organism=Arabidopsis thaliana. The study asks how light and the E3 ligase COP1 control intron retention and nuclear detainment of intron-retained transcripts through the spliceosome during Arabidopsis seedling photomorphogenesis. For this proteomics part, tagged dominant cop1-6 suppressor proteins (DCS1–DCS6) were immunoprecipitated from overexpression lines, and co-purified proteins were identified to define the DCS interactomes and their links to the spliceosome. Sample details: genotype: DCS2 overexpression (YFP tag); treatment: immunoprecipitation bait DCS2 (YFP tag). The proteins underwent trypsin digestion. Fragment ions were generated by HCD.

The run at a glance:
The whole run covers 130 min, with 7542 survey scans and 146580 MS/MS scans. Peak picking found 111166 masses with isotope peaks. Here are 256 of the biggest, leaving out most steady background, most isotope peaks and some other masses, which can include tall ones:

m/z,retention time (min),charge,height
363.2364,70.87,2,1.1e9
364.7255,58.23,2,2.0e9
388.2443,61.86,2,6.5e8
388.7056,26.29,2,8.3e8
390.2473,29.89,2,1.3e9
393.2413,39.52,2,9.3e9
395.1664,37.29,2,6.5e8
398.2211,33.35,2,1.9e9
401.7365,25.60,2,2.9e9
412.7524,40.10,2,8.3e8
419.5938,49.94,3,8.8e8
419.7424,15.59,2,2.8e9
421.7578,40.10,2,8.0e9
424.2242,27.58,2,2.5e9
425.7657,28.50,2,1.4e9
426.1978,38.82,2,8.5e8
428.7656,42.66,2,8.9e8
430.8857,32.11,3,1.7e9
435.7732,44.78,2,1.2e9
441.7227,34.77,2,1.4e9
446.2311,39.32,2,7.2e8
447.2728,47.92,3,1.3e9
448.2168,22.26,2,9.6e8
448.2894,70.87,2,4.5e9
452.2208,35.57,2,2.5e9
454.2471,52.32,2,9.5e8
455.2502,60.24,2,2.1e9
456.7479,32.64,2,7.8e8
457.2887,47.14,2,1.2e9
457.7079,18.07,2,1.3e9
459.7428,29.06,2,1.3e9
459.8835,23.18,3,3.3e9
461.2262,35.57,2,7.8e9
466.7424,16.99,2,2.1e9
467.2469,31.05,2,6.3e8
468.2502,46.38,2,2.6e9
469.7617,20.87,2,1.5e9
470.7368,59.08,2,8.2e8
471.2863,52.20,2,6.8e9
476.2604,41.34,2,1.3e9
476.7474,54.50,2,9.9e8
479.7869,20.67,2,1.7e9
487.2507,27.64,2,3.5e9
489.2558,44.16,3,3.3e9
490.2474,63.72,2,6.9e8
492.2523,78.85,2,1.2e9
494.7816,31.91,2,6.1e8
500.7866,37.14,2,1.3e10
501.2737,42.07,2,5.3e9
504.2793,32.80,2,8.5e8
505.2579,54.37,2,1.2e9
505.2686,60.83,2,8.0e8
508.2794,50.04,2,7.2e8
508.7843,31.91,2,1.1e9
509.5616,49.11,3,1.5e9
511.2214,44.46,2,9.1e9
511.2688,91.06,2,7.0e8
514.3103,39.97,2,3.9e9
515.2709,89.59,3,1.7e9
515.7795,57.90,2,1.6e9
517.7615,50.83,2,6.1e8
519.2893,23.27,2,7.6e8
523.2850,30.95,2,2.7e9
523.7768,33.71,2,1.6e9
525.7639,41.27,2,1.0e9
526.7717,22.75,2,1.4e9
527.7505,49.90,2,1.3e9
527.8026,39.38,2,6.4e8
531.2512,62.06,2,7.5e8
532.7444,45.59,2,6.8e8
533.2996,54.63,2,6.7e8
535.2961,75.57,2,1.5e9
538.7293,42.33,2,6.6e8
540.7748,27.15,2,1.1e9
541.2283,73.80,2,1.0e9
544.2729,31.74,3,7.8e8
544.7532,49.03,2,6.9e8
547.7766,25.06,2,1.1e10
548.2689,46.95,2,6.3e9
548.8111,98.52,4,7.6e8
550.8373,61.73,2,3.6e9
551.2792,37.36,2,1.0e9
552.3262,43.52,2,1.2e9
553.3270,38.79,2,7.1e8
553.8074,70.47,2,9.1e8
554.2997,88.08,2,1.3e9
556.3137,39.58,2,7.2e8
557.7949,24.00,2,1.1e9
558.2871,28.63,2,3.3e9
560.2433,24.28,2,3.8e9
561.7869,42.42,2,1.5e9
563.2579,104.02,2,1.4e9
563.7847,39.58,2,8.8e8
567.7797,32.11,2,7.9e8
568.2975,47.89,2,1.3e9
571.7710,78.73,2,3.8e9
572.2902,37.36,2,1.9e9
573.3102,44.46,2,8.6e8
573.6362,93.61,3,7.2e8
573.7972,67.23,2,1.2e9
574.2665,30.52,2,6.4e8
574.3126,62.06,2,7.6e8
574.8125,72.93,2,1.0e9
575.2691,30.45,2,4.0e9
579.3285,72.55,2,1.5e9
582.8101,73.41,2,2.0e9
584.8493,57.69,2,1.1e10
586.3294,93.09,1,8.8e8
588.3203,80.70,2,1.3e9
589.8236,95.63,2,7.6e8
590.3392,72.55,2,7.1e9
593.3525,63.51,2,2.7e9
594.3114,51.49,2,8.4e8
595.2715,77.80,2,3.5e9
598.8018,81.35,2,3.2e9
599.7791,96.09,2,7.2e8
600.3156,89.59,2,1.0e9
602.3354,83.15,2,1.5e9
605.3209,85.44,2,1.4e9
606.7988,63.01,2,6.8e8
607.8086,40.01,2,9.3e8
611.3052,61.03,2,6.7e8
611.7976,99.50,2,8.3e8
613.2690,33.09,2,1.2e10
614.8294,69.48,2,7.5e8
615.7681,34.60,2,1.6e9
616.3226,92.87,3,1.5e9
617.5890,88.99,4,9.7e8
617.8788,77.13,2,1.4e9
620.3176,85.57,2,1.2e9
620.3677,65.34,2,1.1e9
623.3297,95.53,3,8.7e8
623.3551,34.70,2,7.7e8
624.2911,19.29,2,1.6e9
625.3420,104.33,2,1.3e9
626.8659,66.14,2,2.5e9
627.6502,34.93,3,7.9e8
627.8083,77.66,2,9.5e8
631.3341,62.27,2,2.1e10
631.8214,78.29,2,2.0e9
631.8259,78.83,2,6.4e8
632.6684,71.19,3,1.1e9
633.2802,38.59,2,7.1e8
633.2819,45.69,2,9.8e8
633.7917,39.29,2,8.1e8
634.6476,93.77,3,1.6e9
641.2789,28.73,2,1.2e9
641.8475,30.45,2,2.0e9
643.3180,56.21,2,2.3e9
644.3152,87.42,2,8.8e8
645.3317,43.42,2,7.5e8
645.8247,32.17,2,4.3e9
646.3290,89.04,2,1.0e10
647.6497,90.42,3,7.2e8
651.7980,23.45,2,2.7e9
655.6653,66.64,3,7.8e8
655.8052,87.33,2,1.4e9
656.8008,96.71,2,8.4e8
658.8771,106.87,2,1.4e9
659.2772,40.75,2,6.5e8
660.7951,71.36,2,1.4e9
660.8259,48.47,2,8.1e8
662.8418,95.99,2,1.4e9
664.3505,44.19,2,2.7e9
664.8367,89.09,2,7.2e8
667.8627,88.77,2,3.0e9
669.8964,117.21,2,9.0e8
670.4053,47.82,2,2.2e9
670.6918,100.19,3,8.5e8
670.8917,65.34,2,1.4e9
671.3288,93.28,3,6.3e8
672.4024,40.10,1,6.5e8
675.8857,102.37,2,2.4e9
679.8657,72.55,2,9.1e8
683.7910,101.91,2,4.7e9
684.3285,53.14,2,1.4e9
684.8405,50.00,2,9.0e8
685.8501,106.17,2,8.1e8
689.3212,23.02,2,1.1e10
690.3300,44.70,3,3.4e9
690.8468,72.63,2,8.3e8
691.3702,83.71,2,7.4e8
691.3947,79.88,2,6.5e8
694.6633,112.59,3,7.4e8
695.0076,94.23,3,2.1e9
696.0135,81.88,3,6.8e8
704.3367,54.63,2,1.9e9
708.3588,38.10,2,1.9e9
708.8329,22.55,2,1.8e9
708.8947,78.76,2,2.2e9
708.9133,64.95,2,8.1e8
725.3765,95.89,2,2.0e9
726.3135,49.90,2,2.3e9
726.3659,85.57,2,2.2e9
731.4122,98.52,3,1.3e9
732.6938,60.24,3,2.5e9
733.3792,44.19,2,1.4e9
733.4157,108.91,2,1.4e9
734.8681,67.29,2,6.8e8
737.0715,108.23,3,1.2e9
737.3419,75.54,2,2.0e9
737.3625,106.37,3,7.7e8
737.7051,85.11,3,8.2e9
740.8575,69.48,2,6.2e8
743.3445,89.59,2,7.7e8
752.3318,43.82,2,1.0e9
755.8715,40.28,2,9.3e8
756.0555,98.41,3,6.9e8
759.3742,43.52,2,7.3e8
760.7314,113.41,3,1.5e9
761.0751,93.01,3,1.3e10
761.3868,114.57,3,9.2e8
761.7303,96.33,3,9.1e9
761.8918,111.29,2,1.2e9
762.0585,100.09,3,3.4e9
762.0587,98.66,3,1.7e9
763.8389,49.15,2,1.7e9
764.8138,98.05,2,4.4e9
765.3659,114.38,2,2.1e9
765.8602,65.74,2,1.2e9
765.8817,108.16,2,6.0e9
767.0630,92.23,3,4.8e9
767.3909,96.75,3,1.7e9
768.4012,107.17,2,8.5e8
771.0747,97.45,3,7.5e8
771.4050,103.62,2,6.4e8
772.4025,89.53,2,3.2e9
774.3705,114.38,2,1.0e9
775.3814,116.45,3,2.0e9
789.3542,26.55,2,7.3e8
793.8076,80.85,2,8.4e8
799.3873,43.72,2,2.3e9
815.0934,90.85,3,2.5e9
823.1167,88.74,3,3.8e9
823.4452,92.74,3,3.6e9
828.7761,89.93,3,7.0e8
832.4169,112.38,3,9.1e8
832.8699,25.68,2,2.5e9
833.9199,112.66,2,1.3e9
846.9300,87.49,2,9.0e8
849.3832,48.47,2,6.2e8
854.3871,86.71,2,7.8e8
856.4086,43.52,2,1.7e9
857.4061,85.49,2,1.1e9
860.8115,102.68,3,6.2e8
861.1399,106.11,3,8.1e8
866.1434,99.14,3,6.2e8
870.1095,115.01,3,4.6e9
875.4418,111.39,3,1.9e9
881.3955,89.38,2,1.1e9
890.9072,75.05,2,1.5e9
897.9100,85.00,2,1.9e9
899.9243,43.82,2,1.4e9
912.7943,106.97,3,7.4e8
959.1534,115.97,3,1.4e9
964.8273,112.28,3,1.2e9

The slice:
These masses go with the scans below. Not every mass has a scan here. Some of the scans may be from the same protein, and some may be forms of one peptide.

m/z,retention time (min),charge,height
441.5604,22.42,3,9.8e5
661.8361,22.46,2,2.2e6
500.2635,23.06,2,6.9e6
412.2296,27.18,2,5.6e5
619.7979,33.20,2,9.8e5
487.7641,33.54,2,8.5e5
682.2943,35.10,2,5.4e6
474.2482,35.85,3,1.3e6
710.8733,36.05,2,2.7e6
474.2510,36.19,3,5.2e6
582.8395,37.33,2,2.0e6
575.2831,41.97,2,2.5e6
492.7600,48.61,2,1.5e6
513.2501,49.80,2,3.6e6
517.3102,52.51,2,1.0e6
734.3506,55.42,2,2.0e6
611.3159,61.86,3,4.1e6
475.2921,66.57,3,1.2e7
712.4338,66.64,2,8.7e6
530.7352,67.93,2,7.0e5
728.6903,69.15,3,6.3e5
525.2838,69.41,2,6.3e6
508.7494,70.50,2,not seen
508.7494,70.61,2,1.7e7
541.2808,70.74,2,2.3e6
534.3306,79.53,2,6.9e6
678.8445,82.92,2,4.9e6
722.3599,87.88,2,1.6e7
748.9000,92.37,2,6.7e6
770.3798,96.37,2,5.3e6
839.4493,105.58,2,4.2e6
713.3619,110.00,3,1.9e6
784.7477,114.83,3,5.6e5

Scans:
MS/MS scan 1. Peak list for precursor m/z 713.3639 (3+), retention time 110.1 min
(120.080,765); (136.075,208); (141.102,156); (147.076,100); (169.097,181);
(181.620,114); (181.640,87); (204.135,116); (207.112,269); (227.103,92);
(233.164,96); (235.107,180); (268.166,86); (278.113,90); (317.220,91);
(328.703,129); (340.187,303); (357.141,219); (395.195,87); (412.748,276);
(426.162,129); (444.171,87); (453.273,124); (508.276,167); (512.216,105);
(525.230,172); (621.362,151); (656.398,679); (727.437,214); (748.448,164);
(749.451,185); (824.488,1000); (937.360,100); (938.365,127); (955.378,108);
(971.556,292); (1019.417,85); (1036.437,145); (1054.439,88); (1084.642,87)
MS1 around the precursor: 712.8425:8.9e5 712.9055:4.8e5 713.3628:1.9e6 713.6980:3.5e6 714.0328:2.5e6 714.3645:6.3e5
Peaks accounted for: 824.49 y8, 120.08 Imm-F, 656.40 y6, 340.19 int. PEL, 971.56 y9, 412.75 y8^2, 207.11 a2, 357.14 int. PGSD, 727.44 y7, 136.08 Imm-Y, 169.10 int. PA, 235.11 b2, 508.28 int. PAPEL, 141.10 int. PA-CO, 621.36 int. PAPELI, 1036.44 b10-H2O, 328.70 y6^2, 453.27 int. PELI, 204.14 y2, 955.38 b9, 512.22 b4, 227.10 int. PE, 317.22 y3, 278.11 int. YN, 1054.44 b10, 395.20 int. PAPE, 1084.64 y10, 444.17 int. PGSDS
Interpretation: SFYNPGSDSVIFPAPELIGK (confidence 99%)
Source protein: 1-aminocyclopropane-1-carboxylate oxidase 4 (ACO4, Q06588)

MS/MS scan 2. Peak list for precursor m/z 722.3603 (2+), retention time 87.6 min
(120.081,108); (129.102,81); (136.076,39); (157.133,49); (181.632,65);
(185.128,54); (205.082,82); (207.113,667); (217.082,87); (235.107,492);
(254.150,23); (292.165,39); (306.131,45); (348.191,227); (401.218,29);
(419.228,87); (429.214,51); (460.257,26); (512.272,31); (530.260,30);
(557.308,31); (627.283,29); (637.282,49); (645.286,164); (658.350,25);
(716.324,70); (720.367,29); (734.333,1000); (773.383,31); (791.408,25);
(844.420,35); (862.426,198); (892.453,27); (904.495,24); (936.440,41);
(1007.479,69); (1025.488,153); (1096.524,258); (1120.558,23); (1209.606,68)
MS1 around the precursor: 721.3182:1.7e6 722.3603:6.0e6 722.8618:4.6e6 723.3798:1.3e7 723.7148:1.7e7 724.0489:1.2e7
Peaks accounted for: 734.33 y7, 207.11 a2, 235.11 b2, 1096.52 y10, 348.19 b3, 862.43 y8, 645.29 int. PPSFTD, 1025.49 y9, 120.08 Imm-F, 217.08 int. TD, 419.23 b4, 205.08 y2, 716.32 y7-H2O, 1007.48 y9-H2O, 1209.61 y11, 185.13 int. IA, 429.21 int. PPSF, 637.28 y6, 157.13 int. IA-CO, 306.13 y3, 136.08 Imm-Y, 292.17 int. YK, 844.42 y8-H2O, 530.26 int. PPSFT, 401.22 b4-H2O, 460.26 int. AYKP, 904.50 b8
Interpretation: SFIAYKPPSFTDA (confidence 99%)
Source protein: Ribulose bisphosphate carboxylase small subunit 1B, chloroplastic (RBCS-1B, P10796)

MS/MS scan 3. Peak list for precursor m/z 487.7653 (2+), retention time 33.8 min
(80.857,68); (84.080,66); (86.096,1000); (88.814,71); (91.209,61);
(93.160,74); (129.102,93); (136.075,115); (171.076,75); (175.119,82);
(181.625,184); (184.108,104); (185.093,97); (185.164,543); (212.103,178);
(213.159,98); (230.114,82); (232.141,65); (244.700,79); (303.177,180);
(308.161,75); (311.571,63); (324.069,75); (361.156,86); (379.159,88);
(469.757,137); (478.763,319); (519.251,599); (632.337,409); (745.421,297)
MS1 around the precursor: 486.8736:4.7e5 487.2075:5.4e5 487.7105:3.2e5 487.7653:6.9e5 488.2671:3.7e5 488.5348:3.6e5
Peaks accounted for: 86.10 Imm-L/I, 519.25 y5, 632.34 y6, 478.76 precursor-H2O^2, 745.42 y7, 303.18 y3, 212.10 b2-H2O, 175.12 y1, 230.11 b2, 308.16 y6-NH3^2, 232.14 y2
Interpretation: QTILSEAGR (confidence 99%)
Source protein: Phosphoinositide phosphatase SAC4 (SAC4, Q7XZU1)

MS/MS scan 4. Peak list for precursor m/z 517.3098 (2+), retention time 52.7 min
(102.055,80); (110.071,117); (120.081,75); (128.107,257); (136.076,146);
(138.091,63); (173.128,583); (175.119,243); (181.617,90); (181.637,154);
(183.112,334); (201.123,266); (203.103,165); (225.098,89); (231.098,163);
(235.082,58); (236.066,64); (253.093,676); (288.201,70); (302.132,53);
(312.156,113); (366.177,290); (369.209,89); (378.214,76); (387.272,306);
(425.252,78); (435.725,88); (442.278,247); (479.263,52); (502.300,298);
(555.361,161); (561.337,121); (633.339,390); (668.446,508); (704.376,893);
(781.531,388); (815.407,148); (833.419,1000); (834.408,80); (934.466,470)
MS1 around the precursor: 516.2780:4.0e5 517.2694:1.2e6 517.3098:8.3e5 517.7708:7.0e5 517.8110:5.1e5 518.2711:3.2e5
Peaks accounted for: 253.09 b2, 668.45 y6, 781.53 y7, 366.18 b3, 442.28 y4, 175.12 y1, 555.36 y5, 110.07 Imm-H, 225.10 a2, 425.25 y4-NH3, 235.08 b2-H2O, 479.26 b4
Interpretation: DHILIPVAR (confidence 99%)
Source protein: Histone deacetylase 5 (HDA5, Q8RX28)

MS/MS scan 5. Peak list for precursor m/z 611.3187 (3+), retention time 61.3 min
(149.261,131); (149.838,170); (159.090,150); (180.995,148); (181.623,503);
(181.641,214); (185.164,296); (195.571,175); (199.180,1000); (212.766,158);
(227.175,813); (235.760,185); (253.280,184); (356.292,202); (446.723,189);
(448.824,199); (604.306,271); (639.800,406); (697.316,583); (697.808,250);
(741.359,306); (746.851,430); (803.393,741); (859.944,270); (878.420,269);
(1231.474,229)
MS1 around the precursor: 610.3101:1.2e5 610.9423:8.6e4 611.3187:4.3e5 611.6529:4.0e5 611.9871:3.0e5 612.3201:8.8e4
Peaks accounted for: 199.18 a2, 227.18 b2, 803.39 y14^2, 697.32 y12^2, 746.85 y13^2, 639.80 y11^2, 741.36 y7, 604.31 y6, 878.42 y8, 159.09 Imm-W
Interpretation: ILIVDWDVHHGNGTQK (confidence 99%)
Source protein: Histone deacetylase 5 (HDA5, Q8RX28)

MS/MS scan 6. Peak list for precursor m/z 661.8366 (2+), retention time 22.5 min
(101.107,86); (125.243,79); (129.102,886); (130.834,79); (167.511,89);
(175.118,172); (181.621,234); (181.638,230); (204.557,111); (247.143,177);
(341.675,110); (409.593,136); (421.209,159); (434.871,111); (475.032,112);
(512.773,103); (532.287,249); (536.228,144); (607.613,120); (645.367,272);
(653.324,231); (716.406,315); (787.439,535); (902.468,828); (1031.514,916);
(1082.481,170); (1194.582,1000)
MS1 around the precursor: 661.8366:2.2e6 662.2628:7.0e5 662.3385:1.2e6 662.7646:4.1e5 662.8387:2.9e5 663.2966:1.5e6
Peaks accounted for: 1194.58 y10, 1031.51 y9, 902.47 y8, 787.44 y7, 716.41 y6, 645.37 y5, 532.29 y4, 653.32 precursor-NH3^2, 175.12 y1, 421.21 b3, 536.23 b4, 101.11 a1
Interpretation: KYEDAALQTQR (confidence 99%)
Source protein: ABC transporter B family member 25, mitochondrial (ABCB25, Q9LVM1)

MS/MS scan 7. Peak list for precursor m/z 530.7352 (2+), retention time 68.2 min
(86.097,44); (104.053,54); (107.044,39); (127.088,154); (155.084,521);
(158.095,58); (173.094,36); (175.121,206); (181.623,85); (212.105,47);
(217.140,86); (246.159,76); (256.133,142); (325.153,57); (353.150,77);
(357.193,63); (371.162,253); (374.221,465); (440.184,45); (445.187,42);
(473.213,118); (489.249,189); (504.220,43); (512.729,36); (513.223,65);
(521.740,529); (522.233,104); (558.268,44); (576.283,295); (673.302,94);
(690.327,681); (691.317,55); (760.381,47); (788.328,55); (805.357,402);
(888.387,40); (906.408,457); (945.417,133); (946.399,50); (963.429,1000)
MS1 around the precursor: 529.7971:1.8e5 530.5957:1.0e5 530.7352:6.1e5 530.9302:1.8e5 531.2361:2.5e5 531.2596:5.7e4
Peaks accounted for: 963.43 y9, 690.33 y6, 521.74 precursor-H2O^2, 155.08 b2, 374.22 y3, 906.41 y8, 805.36 y7, 576.28 y5, 371.16 b4, 175.12 y1, 489.25 y4, 127.09 a2, 256.13 b3, 945.42 y9-H2O, 473.21 y9-H2O^2, 522.23 precursor-NH3^2, 673.30 y6-NH3, 353.15 b4-H2O, 246.16 y2, 357.19 y3-NH3, 158.10 y1-NH3, 788.33 y7-NH3, 946.40 y9-NH3, 558.27 y5-H2O, 888.39 y8-H2O
Interpretation: PGTDNSDQAR (confidence 99%)
Source protein: a variant or close relative of Oxygen-evolving enhancer protein 3-1, chloroplastic (PSBQ1, Q9XFT3)

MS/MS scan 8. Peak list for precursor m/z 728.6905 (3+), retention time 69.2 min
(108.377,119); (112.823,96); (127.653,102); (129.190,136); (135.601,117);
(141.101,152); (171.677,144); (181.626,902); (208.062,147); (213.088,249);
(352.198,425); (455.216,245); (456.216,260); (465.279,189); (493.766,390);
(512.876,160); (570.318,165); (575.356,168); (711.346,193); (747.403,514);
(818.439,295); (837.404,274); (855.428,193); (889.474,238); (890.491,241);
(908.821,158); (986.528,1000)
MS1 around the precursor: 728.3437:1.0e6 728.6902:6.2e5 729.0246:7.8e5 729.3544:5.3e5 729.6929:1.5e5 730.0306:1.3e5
Peaks accounted for: 986.53 y10, 747.40 y7, 352.20 b3, 493.77 y10^2, 818.44 y8, 837.40 b8-H2O, 213.09 int. PD, 889.47 y9, 855.43 b8, 465.28 b4, 575.36 y5
Interpretation: THIISESSPDMPAAGDVTLSR (confidence 90%)
Source protein: Phosphoinositide phosphatase SAC4 (SAC4, Q7XZU1)

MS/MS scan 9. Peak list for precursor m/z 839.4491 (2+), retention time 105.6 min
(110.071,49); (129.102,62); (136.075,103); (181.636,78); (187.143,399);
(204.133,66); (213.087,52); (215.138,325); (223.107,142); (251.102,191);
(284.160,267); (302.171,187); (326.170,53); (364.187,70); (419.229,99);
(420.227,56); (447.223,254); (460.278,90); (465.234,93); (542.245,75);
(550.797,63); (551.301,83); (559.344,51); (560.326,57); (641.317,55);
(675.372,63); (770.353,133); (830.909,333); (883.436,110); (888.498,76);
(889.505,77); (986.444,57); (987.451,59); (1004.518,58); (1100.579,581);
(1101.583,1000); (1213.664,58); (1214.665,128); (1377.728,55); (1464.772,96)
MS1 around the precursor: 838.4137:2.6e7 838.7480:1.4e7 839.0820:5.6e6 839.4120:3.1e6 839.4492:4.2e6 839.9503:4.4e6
Peaks accounted for: 1100.58 y10, 187.14 a2, 215.14 b2, 284.16 b3-H2O, 447.22 b4-H2O, 251.10 int. SY, 302.17 b3, 223.11 int. SY-CO, 136.08 Imm-Y, 465.23 b4, 460.28 y4, 551.30 y10^2 isotope, 889.51 y8 isotope, 888.50 y8, 542.25 int. PDLTD, 364.19 int. LSY, 675.37 b6, 550.80 y10^2, 129.10 y1-H2O, 1004.52 b9, 1213.66 y11, 641.32 int. PDLTDV, 326.17 int. LPD, 213.09 int. PD, 559.34 y5
Interpretation: TLSYLPDLTDVELAK (confidence 99%)
Source protein: Ribulose bisphosphate carboxylase small subunit 1B, chloroplastic (RBCS-1B, P10796)

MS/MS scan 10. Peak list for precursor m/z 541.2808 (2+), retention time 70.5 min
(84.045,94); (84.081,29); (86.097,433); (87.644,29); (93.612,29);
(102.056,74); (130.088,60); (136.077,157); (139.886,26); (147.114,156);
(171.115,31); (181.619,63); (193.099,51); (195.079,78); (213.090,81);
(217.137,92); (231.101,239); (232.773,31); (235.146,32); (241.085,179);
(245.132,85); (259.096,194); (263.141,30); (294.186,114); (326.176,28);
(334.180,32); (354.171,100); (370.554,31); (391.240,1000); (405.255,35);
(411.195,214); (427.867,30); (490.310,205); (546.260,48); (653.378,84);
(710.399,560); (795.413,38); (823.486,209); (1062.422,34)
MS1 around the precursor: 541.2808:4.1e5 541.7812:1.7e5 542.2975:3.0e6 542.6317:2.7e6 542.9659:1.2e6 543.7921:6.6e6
Peaks accounted for: 391.24 y3, 710.40 y6, 86.10 Imm-L/I, 231.10 a2, 411.20 b4-H2O, 823.49 y7, 490.31 y4, 259.10 b2, 241.09 b2-H2O, 136.08 Imm-Y, 147.11 y1, 294.19 y2, 354.17 b3-H2O, 84.05 Imm-E-H2O, 217.14 int. PF-CO, 245.13 int. PF, 653.38 y5, 102.06 a1, 130.09 y1-NH3, 334.18 int. LGY, 235.15 int. YV-CO, 171.12 int. LG, 263.14 int. YV, 84.08 Imm-K-NH3
Interpretation: EELGYVPFK (confidence 99%)
Source protein: 3-beta hydroxysteroid dehydrogenase/isomerase domain-containing protein (AXX17_At2g30100, A0A178VWL8)

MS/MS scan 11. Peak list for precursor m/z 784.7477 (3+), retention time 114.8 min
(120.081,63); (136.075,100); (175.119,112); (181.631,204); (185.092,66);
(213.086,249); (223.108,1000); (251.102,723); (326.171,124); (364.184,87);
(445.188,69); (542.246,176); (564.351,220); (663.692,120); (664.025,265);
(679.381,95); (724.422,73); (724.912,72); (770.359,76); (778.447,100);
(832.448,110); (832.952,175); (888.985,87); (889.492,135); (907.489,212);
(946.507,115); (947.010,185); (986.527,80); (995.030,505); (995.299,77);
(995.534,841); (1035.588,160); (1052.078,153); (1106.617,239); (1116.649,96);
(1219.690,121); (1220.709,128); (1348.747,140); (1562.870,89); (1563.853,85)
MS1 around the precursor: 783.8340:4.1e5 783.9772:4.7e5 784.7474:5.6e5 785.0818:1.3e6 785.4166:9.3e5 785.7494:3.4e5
Peaks accounted for: 223.11 a2, 995.53 y17^2 isotope, 251.10 b2, 995.03 y17^2, 664.03 y17^3 isotope, 213.09 int. PD, 1106.62 y9, 564.35 y4, 907.49 y7, 947.01 y16^2 isotope, 542.25 int. PDLTD, 832.95 y14^2 isotope, 1035.59 y8, 1348.75 y11, 889.49 y7-H2O, 326.17 int. LPD, 1219.69 y10, 663.69 y17^3, 946.51 y16^2, 175.12 y1, 832.45 y14^2, 136.08 Imm-Y, 778.45 y6, 679.38 y5, 1562.87 y13, 364.18 b3, 888.99 y15^2, 986.53 y17-NH3^2, 724.42 y12^2, 185.09 int. PD-CO
Interpretation: SYLPDLTDVELAKEVDYLLR (confidence 99%)
Source protein: Ribulose bisphosphate carboxylase small subunit 1B, chloroplastic (RBCS-1B, P10796)

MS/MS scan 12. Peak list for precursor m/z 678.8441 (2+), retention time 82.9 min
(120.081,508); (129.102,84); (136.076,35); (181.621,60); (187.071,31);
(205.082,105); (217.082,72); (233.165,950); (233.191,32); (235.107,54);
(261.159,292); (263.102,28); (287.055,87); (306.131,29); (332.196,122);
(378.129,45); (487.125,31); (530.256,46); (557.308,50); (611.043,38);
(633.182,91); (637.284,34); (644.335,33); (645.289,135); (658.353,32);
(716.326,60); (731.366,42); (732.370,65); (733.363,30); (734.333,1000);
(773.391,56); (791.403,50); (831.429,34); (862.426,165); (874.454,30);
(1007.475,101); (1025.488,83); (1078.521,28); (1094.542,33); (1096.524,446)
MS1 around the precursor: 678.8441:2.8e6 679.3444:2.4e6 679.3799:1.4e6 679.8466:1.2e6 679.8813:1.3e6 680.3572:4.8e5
Against scan 2, this peptide measures about 87.03 Da lighter. Recurring here: scan 2's y2, y3, y6, y7, y8, y9 and y10. Shifted by that mass: that scan's b3 to 261.16 (b2 here), b4 to 332.20 (b3 here).
Peaks accounted for: 734.33 y7, 233.17 a2, 120.08 Imm-F, 1096.52 y10, 261.16 b2, 862.43 y8, 645.29 int. PPSFTD, 332.20 b3, 205.08 y2, 1007.48 y9-H2O, 1025.49 y9, 217.08 int. TD, 716.33 y7-H2O, 235.11 int. AY, 530.26 int. PPSFT, 136.08 Imm-Y, 637.28 y6, 187.07 y2-H2O, 306.13 y3, 1078.52 y10-H2O
Interpretation: FIAYKPPSFTDA (confidence 99%)
Source protein: Ribulose bisphosphate carboxylase small subunit 1B, chloroplastic (RBCS-1B, P10796)

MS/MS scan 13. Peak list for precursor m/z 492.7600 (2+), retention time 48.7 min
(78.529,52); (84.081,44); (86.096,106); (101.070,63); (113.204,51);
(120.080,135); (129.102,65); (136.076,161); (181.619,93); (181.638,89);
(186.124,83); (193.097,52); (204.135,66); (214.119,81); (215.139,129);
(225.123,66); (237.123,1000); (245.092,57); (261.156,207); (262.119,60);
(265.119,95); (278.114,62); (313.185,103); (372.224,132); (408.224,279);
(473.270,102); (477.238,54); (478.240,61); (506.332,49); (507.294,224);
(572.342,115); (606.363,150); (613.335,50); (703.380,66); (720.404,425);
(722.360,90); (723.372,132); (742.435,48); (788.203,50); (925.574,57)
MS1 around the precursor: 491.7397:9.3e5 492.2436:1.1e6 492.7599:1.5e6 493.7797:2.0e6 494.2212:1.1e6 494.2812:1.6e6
Peaks accounted for: 237.12 a2, 720.40 y7, 408.22 y4, 507.29 y5, 261.16 y3, 136.08 Imm-Y, 606.36 y6, 120.08 Imm-F, 265.12 b2, 186.12 y2-H2O, 214.12 int. NV, 204.14 y2, 703.38 y7-NH3, 129.10 y1-H2O, 278.11 int. YN, 262.12 int. FGG, 84.08 Imm-K-NH3
Interpretation: TYNVVFGGK (confidence 99%)
Source protein: 3-beta hydroxysteroid dehydrogenase/isomerase domain-containing protein (AXX17_At2g30100, A0A178VWL8)

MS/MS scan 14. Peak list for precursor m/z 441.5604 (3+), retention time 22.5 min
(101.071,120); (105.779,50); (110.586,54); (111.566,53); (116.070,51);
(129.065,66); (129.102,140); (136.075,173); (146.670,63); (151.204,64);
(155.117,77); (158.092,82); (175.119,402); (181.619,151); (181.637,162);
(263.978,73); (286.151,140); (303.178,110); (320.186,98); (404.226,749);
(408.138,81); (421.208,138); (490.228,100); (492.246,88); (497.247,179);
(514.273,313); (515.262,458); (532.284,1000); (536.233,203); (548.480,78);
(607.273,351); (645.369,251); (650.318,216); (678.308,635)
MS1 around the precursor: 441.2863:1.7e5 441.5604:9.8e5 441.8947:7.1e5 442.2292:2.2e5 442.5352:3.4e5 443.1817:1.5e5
Same neutral mass as scan 6, at another charge and at about the same time. Shared peaks include scan 6's b3, b4, y1, y4 and y5.
Peaks accounted for: 532.28 y4, 404.23 y3, 678.31 b6, 515.26 y4-NH3, 175.12 y1, 607.27 b5, 514.27 y4-H2O, 645.37 y5, 650.32 a6, 536.23 b4, 136.08 Imm-Y, 286.15 y2-NH3, 421.21 b3, 101.07 Imm-Q, 303.18 y2, 158.09 y1-NH3, 408.14 int. YED
Interpretation: KYEDAALQTQR (confidence 99%)
Source protein: ABC transporter B family member 25, mitochondrial (ABCB25, Q9LVM1)

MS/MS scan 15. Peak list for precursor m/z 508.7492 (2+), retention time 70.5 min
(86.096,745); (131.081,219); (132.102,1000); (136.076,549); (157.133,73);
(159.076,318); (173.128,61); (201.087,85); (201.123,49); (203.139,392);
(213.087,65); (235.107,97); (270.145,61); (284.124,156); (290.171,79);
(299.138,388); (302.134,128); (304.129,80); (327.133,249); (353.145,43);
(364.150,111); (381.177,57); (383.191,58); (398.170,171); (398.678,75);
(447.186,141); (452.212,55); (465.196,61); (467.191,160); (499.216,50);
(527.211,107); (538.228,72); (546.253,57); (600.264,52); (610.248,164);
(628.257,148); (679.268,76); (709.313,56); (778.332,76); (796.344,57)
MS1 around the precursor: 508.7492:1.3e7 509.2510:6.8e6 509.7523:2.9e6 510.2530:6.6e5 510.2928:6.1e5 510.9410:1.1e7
Peaks accounted for: 132.10 y1, 86.10 Imm-L/I, 136.08 Imm-Y, 203.14 y2, 299.14 a2, 159.08 int. SA, 327.13 b2, 131.08 int. SA-CO, 398.17 b3, 610.25 b5-H2O, 284.12 int. AET-H2O, 628.26 b5, 302.13 int. AET, 364.15 int. YAE, 527.21 b4, 235.11 int. YA, 201.09 int. AE, 290.17 y3, 465.20 int. YAET, 173.13 int. TV-CO, 796.34 b7-H2O, 709.31 b6-H2O, 600.26 a5, 499.22 a4, 201.12 int. TV
Interpretation: YYAETVSAL (confidence 99%)
Source protein: Oxygen-evolving enhancer protein 3-1, chloroplastic (PSBQ1, Q9XFT3)

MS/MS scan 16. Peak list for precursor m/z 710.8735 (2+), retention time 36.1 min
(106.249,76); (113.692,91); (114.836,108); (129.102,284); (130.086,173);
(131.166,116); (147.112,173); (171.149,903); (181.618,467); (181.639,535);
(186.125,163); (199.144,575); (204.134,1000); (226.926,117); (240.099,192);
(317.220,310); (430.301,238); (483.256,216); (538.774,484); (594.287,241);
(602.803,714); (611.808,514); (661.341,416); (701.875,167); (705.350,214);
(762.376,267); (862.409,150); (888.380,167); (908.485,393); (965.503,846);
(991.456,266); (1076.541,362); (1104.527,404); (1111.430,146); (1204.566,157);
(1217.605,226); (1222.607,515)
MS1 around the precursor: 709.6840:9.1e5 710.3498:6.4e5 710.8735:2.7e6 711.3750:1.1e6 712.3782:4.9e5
Peaks accounted for: 204.13 y2, 171.15 a2, 965.50 y9, 602.80 y11-H2O^2, 199.14 b2, 1222.61 y11, 611.81 y11^2, 538.77 y10-NH3^2, 661.34 y12^2, 1104.53 b10, 908.49 y8, 1076.54 y10-NH3, 317.22 y3, 129.10 y1-H2O, 991.46 b9, 430.30 y4, 1217.61 b11, 483.26 y9^2, 147.11 y1, 130.09 y1-NH3, 701.88 precursor-H2O^2, 186.13 y2-H2O, 862.41 b8
Interpretation: VVEQGPHDELLGK (confidence 99%)
Source protein: ABC transporter B family member 25, mitochondrial (ABCB25, Q9LVM1)

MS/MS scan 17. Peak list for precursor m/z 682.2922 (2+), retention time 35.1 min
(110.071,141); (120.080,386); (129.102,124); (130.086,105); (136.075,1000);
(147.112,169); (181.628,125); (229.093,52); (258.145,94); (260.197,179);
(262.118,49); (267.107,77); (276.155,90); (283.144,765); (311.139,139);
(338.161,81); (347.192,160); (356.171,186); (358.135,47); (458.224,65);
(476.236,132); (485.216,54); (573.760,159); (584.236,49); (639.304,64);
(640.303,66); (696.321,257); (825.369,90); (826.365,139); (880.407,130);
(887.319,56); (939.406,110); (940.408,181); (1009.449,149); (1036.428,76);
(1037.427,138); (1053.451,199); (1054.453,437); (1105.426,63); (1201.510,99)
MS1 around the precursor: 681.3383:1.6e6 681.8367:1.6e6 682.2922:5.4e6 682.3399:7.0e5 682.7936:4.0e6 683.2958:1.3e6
Peaks accounted for: 136.08 Imm-Y, 283.14 a2, 120.08 Imm-F, 696.32 y6, 1053.45 y9, 147.11 y1, 347.19 y3, 311.14 b2, 476.24 y4, 129.10 y1-H2O, 939.41 y8, 130.09 y1-NH3, 258.15 y2-H2O, 276.16 y2, 825.37 y7, 1036.43 y9-NH3, 458.22 y4-H2O, 639.30 y5, 229.09 int. NN, 262.12 int. FN, 358.14 int. NNE
Interpretation: YFNNEGYEAEK (confidence 99%)
Source protein: ABC transporter B family member 25, mitochondrial (ABCB25, Q9LVM1)

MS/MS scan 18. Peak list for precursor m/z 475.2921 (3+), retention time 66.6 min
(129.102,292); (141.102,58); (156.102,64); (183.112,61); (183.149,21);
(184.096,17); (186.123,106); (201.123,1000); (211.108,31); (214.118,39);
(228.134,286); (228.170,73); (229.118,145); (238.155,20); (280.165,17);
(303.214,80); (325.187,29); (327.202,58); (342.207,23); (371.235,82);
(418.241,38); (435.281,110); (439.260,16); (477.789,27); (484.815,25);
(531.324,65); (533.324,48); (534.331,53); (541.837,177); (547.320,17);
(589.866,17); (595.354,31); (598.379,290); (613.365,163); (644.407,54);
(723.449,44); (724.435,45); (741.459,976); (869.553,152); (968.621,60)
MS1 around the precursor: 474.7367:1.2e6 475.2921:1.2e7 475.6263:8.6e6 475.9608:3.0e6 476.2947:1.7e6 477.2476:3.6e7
Peaks accounted for: 201.12 a2, 741.46 y6, 129.10 y1-H2O, 598.38 y10^2, 228.13 int. IN, 541.84 y9^2, 869.55 y7, 229.12 b2, 435.28 y7^2, 186.12 int. NV-CO, 371.24 y6^2, 303.21 y2, 228.17 int. VK, 531.32 y4, 968.62 y8, 327.20 int. INV, 644.41 y5, 533.32 y9-NH3^2, 724.44 y6-NH3, 723.45 y6-H2O, 214.12 int. NV, 418.24 y3, 211.11 b2-H2O, 595.35 int. PLIDR, 484.82 y8^2, 589.87 y10-NH3^2
Interpretation: DIINVKPLIDRK (confidence 99%)
Source protein: Oxygen-evolving enhancer protein 3-1, chloroplastic (PSBQ1, Q9XFT3)

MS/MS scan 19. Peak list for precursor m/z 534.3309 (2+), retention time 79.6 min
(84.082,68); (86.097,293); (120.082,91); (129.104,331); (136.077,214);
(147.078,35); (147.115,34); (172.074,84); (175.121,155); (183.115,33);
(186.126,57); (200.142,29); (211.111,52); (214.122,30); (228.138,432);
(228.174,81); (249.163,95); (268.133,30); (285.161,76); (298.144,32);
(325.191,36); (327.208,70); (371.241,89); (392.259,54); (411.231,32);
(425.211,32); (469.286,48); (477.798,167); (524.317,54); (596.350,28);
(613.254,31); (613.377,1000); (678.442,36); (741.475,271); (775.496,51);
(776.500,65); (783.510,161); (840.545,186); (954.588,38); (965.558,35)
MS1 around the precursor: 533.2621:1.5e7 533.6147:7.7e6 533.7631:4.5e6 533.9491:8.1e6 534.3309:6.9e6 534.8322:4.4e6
Peaks accounted for: 613.38 y5, 228.14 b2, 86.10 Imm-L/I, 741.48 y6, 840.55 y7, 477.80 y8^2, 175.12 y1, 371.24 y6^2, 228.17 int. VK, 327.21 b3, 84.08 Imm-K-NH3, 186.13 int. NV-CO, 211.11 b2-NH3, 469.29 y8-NH3^2, 954.59 y8, 214.12 int. NV, 200.14 a2, 596.35 y5-NH3
Interpretation: INVKPLIDR (confidence 99%)
Source protein: Oxygen-evolving enhancer protein 3-1, chloroplastic (PSBQ1, Q9XFT3)

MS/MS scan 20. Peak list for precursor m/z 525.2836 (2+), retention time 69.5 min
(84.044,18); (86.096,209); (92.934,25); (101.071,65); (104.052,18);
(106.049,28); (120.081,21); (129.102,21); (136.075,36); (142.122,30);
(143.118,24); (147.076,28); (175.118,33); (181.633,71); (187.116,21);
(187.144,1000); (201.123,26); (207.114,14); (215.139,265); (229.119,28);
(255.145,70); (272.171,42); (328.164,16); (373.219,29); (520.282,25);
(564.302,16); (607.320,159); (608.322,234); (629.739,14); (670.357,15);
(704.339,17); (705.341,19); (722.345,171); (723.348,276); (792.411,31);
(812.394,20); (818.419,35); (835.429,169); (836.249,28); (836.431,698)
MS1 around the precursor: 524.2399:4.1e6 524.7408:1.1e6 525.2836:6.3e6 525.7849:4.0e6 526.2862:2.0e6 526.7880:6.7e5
Peaks accounted for: 187.14 a2, 215.14 b2, 86.10 Imm-L/I, 722.35 y6, 835.43 y7, 607.32 y5, 255.15 y2-NH3, 272.17 y2, 175.12 y1, 373.22 y3, 229.12 int. ID, 201.12 int. ID-CO, 520.28 y4, 120.08 Imm-F, 704.34 y6-H2O
Interpretation: TIIDSFTPR (confidence 99%)
Source protein: FT-interacting protein 4 (FTIP4, Q9C8H3) (or a close relative)

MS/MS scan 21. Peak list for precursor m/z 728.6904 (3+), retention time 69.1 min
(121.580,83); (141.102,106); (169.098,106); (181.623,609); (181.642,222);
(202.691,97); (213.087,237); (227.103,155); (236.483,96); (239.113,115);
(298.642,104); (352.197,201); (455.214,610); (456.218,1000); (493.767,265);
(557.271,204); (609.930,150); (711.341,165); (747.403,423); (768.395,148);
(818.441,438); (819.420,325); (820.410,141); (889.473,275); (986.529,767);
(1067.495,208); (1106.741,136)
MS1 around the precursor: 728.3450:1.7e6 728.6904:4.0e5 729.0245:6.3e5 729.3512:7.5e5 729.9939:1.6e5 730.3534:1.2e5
The same precursor as scan 8 and at about the same time. The peaks in common include that scan's b3, y7, y8, y9, y10 and y10^2.
Peaks accounted for: 986.53 y10, 818.44 y8, 747.40 y7, 889.47 y9, 493.77 y10^2, 1067.50 b10, 352.20 b3, 768.40 b7, 239.11 b2
Interpretation: THIISESSPDMPAAGDVTLSR (confidence 90%)
Source protein: Phosphoinositide phosphatase SAC4 (SAC4, Q7XZU1)

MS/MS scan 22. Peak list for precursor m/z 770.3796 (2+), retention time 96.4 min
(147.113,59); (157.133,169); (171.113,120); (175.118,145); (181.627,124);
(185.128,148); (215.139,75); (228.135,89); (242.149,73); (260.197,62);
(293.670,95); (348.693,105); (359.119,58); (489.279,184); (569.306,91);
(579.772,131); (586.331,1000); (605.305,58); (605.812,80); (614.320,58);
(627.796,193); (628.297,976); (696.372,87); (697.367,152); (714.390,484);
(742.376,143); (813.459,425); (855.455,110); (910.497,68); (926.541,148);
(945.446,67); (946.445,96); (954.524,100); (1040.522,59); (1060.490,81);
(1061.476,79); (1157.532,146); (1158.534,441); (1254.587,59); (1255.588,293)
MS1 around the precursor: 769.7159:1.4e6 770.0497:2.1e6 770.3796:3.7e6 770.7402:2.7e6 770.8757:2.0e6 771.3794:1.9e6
Peaks accounted for: 627.80 y10^2, 157.13 a2, 185.13 b2, 1157.53 y9, 175.12 y1, 1060.49 y8, 945.45 y7, 1254.59 y10
Interpretation: AITPPDSYIEFMR (confidence 90%)
Source protein: Uncharacterized protein (AXX17_At5g21540, A0A178UCA9)

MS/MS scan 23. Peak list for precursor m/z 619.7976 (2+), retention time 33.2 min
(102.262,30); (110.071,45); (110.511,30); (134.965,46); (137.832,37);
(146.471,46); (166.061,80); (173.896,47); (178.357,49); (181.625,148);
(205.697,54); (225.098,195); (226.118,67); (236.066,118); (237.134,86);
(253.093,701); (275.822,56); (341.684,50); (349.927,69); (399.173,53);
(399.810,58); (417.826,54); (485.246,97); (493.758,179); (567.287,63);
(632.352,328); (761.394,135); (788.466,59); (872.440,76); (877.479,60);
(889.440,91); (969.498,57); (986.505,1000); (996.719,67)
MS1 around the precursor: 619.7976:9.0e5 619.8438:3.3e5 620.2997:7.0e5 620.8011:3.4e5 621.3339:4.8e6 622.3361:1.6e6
Peaks accounted for: 986.51 y8, 253.09 b2, 632.35 y5, 225.10 a2, 493.76 y8^2, 761.39 y6, 485.25 y8-NH3^2, 226.12 int. PQ, 110.07 Imm-H
Interpretation: DHPQEPVNFR (confidence 90%)
Source protein: Ent-kaurene oxidase, chloroplastic (KO, Q93ZB2)

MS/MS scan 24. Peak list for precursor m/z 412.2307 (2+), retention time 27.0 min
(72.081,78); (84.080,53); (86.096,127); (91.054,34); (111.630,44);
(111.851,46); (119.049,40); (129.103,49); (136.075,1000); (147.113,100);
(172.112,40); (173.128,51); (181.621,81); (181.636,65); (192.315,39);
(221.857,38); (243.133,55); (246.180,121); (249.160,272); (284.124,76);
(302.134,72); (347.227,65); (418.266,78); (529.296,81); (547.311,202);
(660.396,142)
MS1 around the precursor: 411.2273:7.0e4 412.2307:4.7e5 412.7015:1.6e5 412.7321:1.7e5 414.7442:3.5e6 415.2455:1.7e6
Peaks accounted for: 136.08 Imm-Y, 249.16 a2, 547.31 y5, 660.40 y6, 86.10 Imm-L/I, 246.18 y2, 147.11 y1, 529.30 y5-H2O, 72.08 Imm-V, 418.27 y4, 284.12 int. EAT-H2O, 302.13 int. EAT, 347.23 y3, 243.13 int. LE, 84.08 Imm-K-NH3, 129.10 y1-H2O
Interpretation: YLEATVK (confidence 85%); else YLESLAK (confidence 10%)
Different peptides fit this precursor.
Source protein: FT-interacting protein 4 (FTIP4, Q9C8H3)

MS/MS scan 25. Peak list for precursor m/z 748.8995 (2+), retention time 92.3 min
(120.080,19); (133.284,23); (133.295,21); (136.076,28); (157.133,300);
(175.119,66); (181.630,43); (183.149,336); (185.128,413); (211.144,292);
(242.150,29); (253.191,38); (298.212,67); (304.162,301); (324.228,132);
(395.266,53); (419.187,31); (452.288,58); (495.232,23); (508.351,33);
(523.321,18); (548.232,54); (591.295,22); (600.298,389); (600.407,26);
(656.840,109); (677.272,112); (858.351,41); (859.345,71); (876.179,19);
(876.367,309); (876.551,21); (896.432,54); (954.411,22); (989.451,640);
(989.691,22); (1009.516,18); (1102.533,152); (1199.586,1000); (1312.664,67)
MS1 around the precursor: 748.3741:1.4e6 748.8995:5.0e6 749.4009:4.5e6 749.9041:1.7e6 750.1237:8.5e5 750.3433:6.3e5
Peaks accounted for: 1199.59 y10, 989.45 y8, 185.13 b2, 600.30 y10^2, 183.15 int. LP-CO, 876.37 y7, 304.16 y2, 157.13 a2, 211.14 int. LP, 1102.53 y9, 324.23 int. ILP, 677.27 y5, 656.84 y11^2, 859.35 y7-NH3, 1312.66 y11, 298.21 b3, 175.12 y1, 452.29 int. PILQ, 548.23 y4, 395.27 b4, 858.35 y7-H2O, 508.35 b5, 419.19 y3, 242.15 int. LQ, 495.23 y8^2, 591.30 y10-H2O^2, 523.32 int. PILQA
Interpretation: AILPILQAEEDER (confidence 99%)
Source protein: NADH dehydrogenase [ubiquinone] 1 alpha subcomplex subunit 13-B (At2g33220, O49313)

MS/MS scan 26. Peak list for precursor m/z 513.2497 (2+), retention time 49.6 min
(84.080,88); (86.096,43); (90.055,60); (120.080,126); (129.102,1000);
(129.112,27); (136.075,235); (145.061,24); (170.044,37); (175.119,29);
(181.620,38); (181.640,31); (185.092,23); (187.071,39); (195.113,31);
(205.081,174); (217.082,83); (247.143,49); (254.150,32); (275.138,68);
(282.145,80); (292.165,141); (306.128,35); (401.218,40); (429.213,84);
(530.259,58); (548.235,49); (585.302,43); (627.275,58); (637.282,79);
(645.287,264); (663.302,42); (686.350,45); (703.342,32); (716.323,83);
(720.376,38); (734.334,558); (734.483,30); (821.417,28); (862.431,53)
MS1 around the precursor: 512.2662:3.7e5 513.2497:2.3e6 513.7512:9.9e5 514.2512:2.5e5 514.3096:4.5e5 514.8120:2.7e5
Relative to scan 12, this peptide measures about 331.19 Da lighter. Shared peaks include scan 12's y2, y3, y6, y7 and y8.
Peaks accounted for: 734.33 y7, 645.29 int. PPSFTD, 136.08 Imm-Y, 205.08 y2, 292.17 b2, 120.08 Imm-F, 84.08 Imm-K-NH3, 429.21 int. PPSF, 716.32 y7-H2O, 217.08 int. TD, 282.15 int. PPS, 637.28 y6, 275.14 b2-NH3, 90.06 y1, 530.26 int. PPSFT, 862.43 y8, 548.24 int. PSFTD, 187.07 y2-H2O, 720.38 b6, 306.13 y3, 703.34 b6-NH3, 195.11 int. PP, 821.42 b7, 185.09 int. PS
Interpretation: YKPPSFTDA (confidence 99%)
Source protein: Ribulose bisphosphate carboxylase small subunit 1B, chloroplastic (RBCS-1B, P10796)

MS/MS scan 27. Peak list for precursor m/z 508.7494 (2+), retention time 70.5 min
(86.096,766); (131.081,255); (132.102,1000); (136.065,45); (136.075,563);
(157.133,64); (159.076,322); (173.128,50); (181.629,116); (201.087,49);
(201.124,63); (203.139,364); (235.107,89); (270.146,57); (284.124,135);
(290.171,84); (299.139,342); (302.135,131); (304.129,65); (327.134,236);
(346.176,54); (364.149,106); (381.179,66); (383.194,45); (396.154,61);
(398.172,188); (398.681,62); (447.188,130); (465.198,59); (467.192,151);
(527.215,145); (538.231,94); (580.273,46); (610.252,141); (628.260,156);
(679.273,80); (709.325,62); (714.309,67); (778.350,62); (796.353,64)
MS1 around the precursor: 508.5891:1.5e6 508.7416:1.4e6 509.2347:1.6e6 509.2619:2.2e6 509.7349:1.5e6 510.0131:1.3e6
The same precursor as scan 15 and at about the same time. The peaks in common include scan 15's b2, b3, b4, b5, y1, y2 and y3.
Peaks accounted for: 132.10 y1, 86.10 Imm-L/I, 136.08 Imm-Y, 203.14 y2, 299.14 a2, 159.08 int. SA, 131.08 int. SA-CO, 327.13 b2, 398.17 b3, 628.26 b5, 527.22 b4, 610.25 b5-H2O, 284.12 int. AET-H2O, 302.14 int. AET, 364.15 int. YAE, 235.11 int. YA, 290.17 y3, 796.35 b7-H2O, 201.12 int. TV, 709.33 b6-H2O, 465.20 int. YAET, 173.13 int. TV-CO, 201.09 int. AE
Interpretation: YYAETVSAL (confidence 99%)
Source protein: Oxygen-evolving enhancer protein 3-1, chloroplastic (PSBQ1, Q9XFT3)

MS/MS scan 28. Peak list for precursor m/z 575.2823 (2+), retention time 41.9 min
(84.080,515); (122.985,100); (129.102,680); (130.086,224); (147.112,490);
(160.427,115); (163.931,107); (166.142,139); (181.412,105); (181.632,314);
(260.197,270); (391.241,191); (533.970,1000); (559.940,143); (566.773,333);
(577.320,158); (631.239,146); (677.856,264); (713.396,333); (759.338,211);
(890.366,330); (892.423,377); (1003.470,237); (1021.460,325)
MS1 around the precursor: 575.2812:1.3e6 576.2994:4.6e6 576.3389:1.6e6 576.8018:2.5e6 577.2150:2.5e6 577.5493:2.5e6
Peaks accounted for: 129.10 y1-H2O, 84.08 Imm-K-NH3, 147.11 y1, 892.42 y7, 566.77 precursor-NH3^2, 890.37 b7, 1021.46 y8, 260.20 y2, 1003.47 b8, 130.09 y1-NH3, 759.34 b6, 391.24 y3, 577.32 y4
Interpretation: KEEADWMLK (confidence 99%)
Source protein: Saposin B-type domain-containing protein (C24_LOCUS19636, A0A5S9XX06)

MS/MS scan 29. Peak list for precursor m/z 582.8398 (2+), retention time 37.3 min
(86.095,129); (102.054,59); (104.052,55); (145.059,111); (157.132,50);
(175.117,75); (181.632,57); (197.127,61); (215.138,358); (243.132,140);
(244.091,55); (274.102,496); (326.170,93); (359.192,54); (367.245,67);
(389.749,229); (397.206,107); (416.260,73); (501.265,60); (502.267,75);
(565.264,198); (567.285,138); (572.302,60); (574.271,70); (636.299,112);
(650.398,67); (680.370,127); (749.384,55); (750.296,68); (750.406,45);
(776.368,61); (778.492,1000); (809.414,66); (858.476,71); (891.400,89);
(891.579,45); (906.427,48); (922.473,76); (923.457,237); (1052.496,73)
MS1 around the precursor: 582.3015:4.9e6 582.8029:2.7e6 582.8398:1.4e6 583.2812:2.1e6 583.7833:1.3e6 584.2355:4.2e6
Peaks accounted for: 778.49 y7, 274.10 b3, 215.14 int. EI-CO, 389.75 y7^2, 243.13 int. EI, 86.10 Imm-L/I, 145.06 b2, 397.21 int. GEIP, 367.25 int. PIR, 102.05 Imm-E, 891.58 y8
Interpretation: SGEIPIRPPAK (confidence 90%)
Source protein: Histone deacetylase 5 (HDA5, Q8RX28)

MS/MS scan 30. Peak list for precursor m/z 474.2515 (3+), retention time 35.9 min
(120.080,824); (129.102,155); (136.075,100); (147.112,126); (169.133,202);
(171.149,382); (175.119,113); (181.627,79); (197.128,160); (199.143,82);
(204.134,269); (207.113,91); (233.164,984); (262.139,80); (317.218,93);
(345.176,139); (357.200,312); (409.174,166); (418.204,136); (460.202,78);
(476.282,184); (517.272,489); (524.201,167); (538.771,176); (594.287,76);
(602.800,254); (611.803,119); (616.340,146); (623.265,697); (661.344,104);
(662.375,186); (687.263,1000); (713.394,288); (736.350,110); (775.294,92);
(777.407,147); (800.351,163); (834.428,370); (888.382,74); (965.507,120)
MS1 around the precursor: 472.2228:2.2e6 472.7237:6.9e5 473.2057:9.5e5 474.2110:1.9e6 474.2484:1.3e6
The same neutral mass as scan 16, at another charge and at about the same time. Recurring here: scan 16's b2, y1, y2, y3, y9, y11^2 and y12^2.
Peaks accounted for: 171.15 a2, 204.13 y2, 602.80 y11-H2O^2, 538.77 y10-NH3^2, 129.10 y1-H2O, 147.11 y1, 965.51 y9, 611.80 y11^2, 661.34 y12^2, 317.22 y3, 199.14 b2
Interpretation: VVEQGPHDELLGK (confidence 99%)
Source protein: ABC transporter B family member 25, mitochondrial (ABCB25, Q9LVM1)

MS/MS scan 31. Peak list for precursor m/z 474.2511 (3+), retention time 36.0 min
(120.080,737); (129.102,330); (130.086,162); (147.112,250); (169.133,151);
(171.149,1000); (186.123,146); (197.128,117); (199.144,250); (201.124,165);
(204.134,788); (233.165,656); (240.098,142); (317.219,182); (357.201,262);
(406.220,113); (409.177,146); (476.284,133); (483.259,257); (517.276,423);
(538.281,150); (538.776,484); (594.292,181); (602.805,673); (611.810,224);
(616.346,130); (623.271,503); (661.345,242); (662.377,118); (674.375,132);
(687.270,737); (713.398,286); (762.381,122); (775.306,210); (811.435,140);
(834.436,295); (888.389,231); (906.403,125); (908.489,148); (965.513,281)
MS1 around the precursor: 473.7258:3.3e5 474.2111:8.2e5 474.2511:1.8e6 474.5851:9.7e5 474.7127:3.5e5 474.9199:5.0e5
Same neutral mass as scan 16, at another charge and at about the same time. The peaks in common include scan 16's y1, y2, y3, y8, y9, y9^2, y11^2 and y12^2.
Peaks accounted for: 171.15 a2, 204.13 y2, 602.81 y11-H2O^2, 538.78 y10-NH3^2, 129.10 y1-H2O, 965.51 y9, 483.26 y9^2, 147.11 y1, 199.14 b2, 661.35 y12^2, 611.81 y11^2, 317.22 y3, 130.09 y1-NH3, 538.28 y10-H2O^2, 908.49 y8, 186.12 y2-H2O, 811.44 y7, 674.38 y6, 406.22 y7^2
Interpretation: VVEQGPHDELLGK (confidence 99%)
Source protein: ABC transporter B family member 25, mitochondrial (ABCB25, Q9LVM1)

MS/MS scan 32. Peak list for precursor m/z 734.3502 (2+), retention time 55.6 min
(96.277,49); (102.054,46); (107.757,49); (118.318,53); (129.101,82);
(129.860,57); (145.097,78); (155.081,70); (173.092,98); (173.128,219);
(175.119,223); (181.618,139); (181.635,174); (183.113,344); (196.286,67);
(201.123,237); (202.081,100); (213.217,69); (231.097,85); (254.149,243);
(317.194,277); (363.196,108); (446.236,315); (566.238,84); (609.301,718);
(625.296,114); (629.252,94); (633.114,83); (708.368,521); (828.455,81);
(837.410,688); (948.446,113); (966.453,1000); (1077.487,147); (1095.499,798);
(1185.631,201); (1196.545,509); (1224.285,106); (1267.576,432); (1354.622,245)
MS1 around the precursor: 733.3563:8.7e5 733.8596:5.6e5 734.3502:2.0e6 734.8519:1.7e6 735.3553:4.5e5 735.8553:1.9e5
Peaks accounted for: 966.45 y8, 1095.50 y9, 609.30 y5, 837.41 y7, 708.37 y6, 1196.55 y10, 1267.58 y11, 183.11 b2-H2O, 446.24 y4, 317.19 y3, 1354.62 y12, 254.15 b3-H2O, 201.12 b2, 175.12 y1, 173.13 a2, 1077.49 y9-H2O, 948.45 y8-H2O, 173.09 int. AT, 231.10 int. TE, 145.10 int. AT-CO, 155.08 int. AT-H2O, 102.05 Imm-E
Interpretation: LSATEEEVYEAAR (confidence 99%)
Source protein: ABC transporter B family member 25, mitochondrial (ABCB25, Q9LVM1)

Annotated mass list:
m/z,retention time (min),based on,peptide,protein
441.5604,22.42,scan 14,KYEDAALQTQR,ABCB25
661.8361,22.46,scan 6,KYEDAALQTQR,ABCB25
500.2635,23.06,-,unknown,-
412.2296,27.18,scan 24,YLEATVK,FTIP4
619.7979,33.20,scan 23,DHPQEPVNFR,KO
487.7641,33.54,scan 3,QTILSEAGR,SAC4
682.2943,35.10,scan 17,YFNNEGYEAEK,ABCB25
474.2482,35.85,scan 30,VVEQGPHDELLGK,ABCB25
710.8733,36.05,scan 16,VVEQGPHDELLGK,ABCB25
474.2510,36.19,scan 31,VVEQGPHDELLGK,ABCB25
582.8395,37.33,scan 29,SGEIPIRPPAK,HDA5
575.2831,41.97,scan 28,KEEADWMLK,Saposin B-type domain-containing protein (A0A5S9XX06)
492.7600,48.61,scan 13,TYNVVFGGK,3-beta hydroxysteroid dehydrogenase/isomerase domain-containing protein (A0A178VWL8)
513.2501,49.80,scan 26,YKPPSFTDA,RBCS-1B
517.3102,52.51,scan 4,DHILIPVAR,HDA5
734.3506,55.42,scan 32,LSATEEEVYEAAR,ABCB25
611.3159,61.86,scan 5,ILIVDWDVHHGNGTQK,HDA5
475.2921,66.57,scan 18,DIINVKPLIDRK,PSBQ1
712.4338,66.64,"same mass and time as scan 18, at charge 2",DIINVKPLIDRK,PSBQ1
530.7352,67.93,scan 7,PGTDNSDQAR,a variant or close relative of PSBQ1
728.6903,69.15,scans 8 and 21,THIISESSPDMPAAGDVTLSR,SAC4
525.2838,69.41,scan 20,TIIDSFTPR,FTIP4 (or a close relative)
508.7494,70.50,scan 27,YYAETVSAL,PSBQ1
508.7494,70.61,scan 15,YYAETVSAL,PSBQ1
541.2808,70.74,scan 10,EELGYVPFK,3-beta hydroxysteroid dehydrogenase/isomerase domain-containing protein (A0A178VWL8)
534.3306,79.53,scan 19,INVKPLIDR,PSBQ1
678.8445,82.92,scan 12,FIAYKPPSFTDA,RBCS-1B
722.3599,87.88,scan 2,SFIAYKPPSFTDA,RBCS-1B
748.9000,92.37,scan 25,AILPILQAEEDER,At2g33220
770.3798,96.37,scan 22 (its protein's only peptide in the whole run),AITPPDSYIEFMR,Uncharacterized protein (A0A178UCA9) (rests on one peptide)
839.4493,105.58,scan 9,TLSYLPDLTDVELAK,RBCS-1B
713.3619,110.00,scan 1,SFYNPGSDSVIFPAPELIGK,ACO4
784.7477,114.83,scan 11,SYLPDLTDVELAKEVDYLLR,RBCS-1B

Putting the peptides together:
- Scans 2, 9, 11, 12 and 26: 5 peptides of Ribulose bisphosphate carboxylase small subunit 1B, chloroplastic (RBCS-1B, P10796). These scans cover residues 69-90 and 169-181 of its 181 residues.
- Scans 3, 8 and 21: 2 peptides of Phosphoinositide phosphatase SAC4 (SAC4, Q7XZU1). These scans cover residues 231-239 and 679-699 of its 831 residues.
- Scans 4, 5 and 29: 3 peptides of Histone deacetylase 5 (HDA5, Q8RX28). These scans cover residues 192-207, 269-277 and 617-627 of its 660 residues.
- Scans 6, 14, 16, 17, 30, 31 and 32: 4 peptides of ABC transporter B family member 25, mitochondrial (ABCB25, Q9LVM1). These scans cover residues 354-364, 371-381, 578-590 and 691-703 of its 728 residues.
- Scans 7, 15, 18, 19 and 27: 4 peptides of Oxygen-evolving enhancer protein 3-1, chloroplastic (PSBQ1, Q9XFT3) or of its close relatives.
- Scans 10 and 13: 2 peptides of 3-beta hydroxysteroid dehydrogenase/isomerase domain-containing protein (AXX17_At2g30100, A0A178VWL8). These scans cover residues 129-137 and 347-355 of its 480 residues.
- Scans 20 and 24: 2 peptides of FT-interacting protein 4 (FTIP4, Q9C8H3). These scans cover residues 101-107 and 405-413 of its 776 residues. 1 of the peptides could also come from a close relative.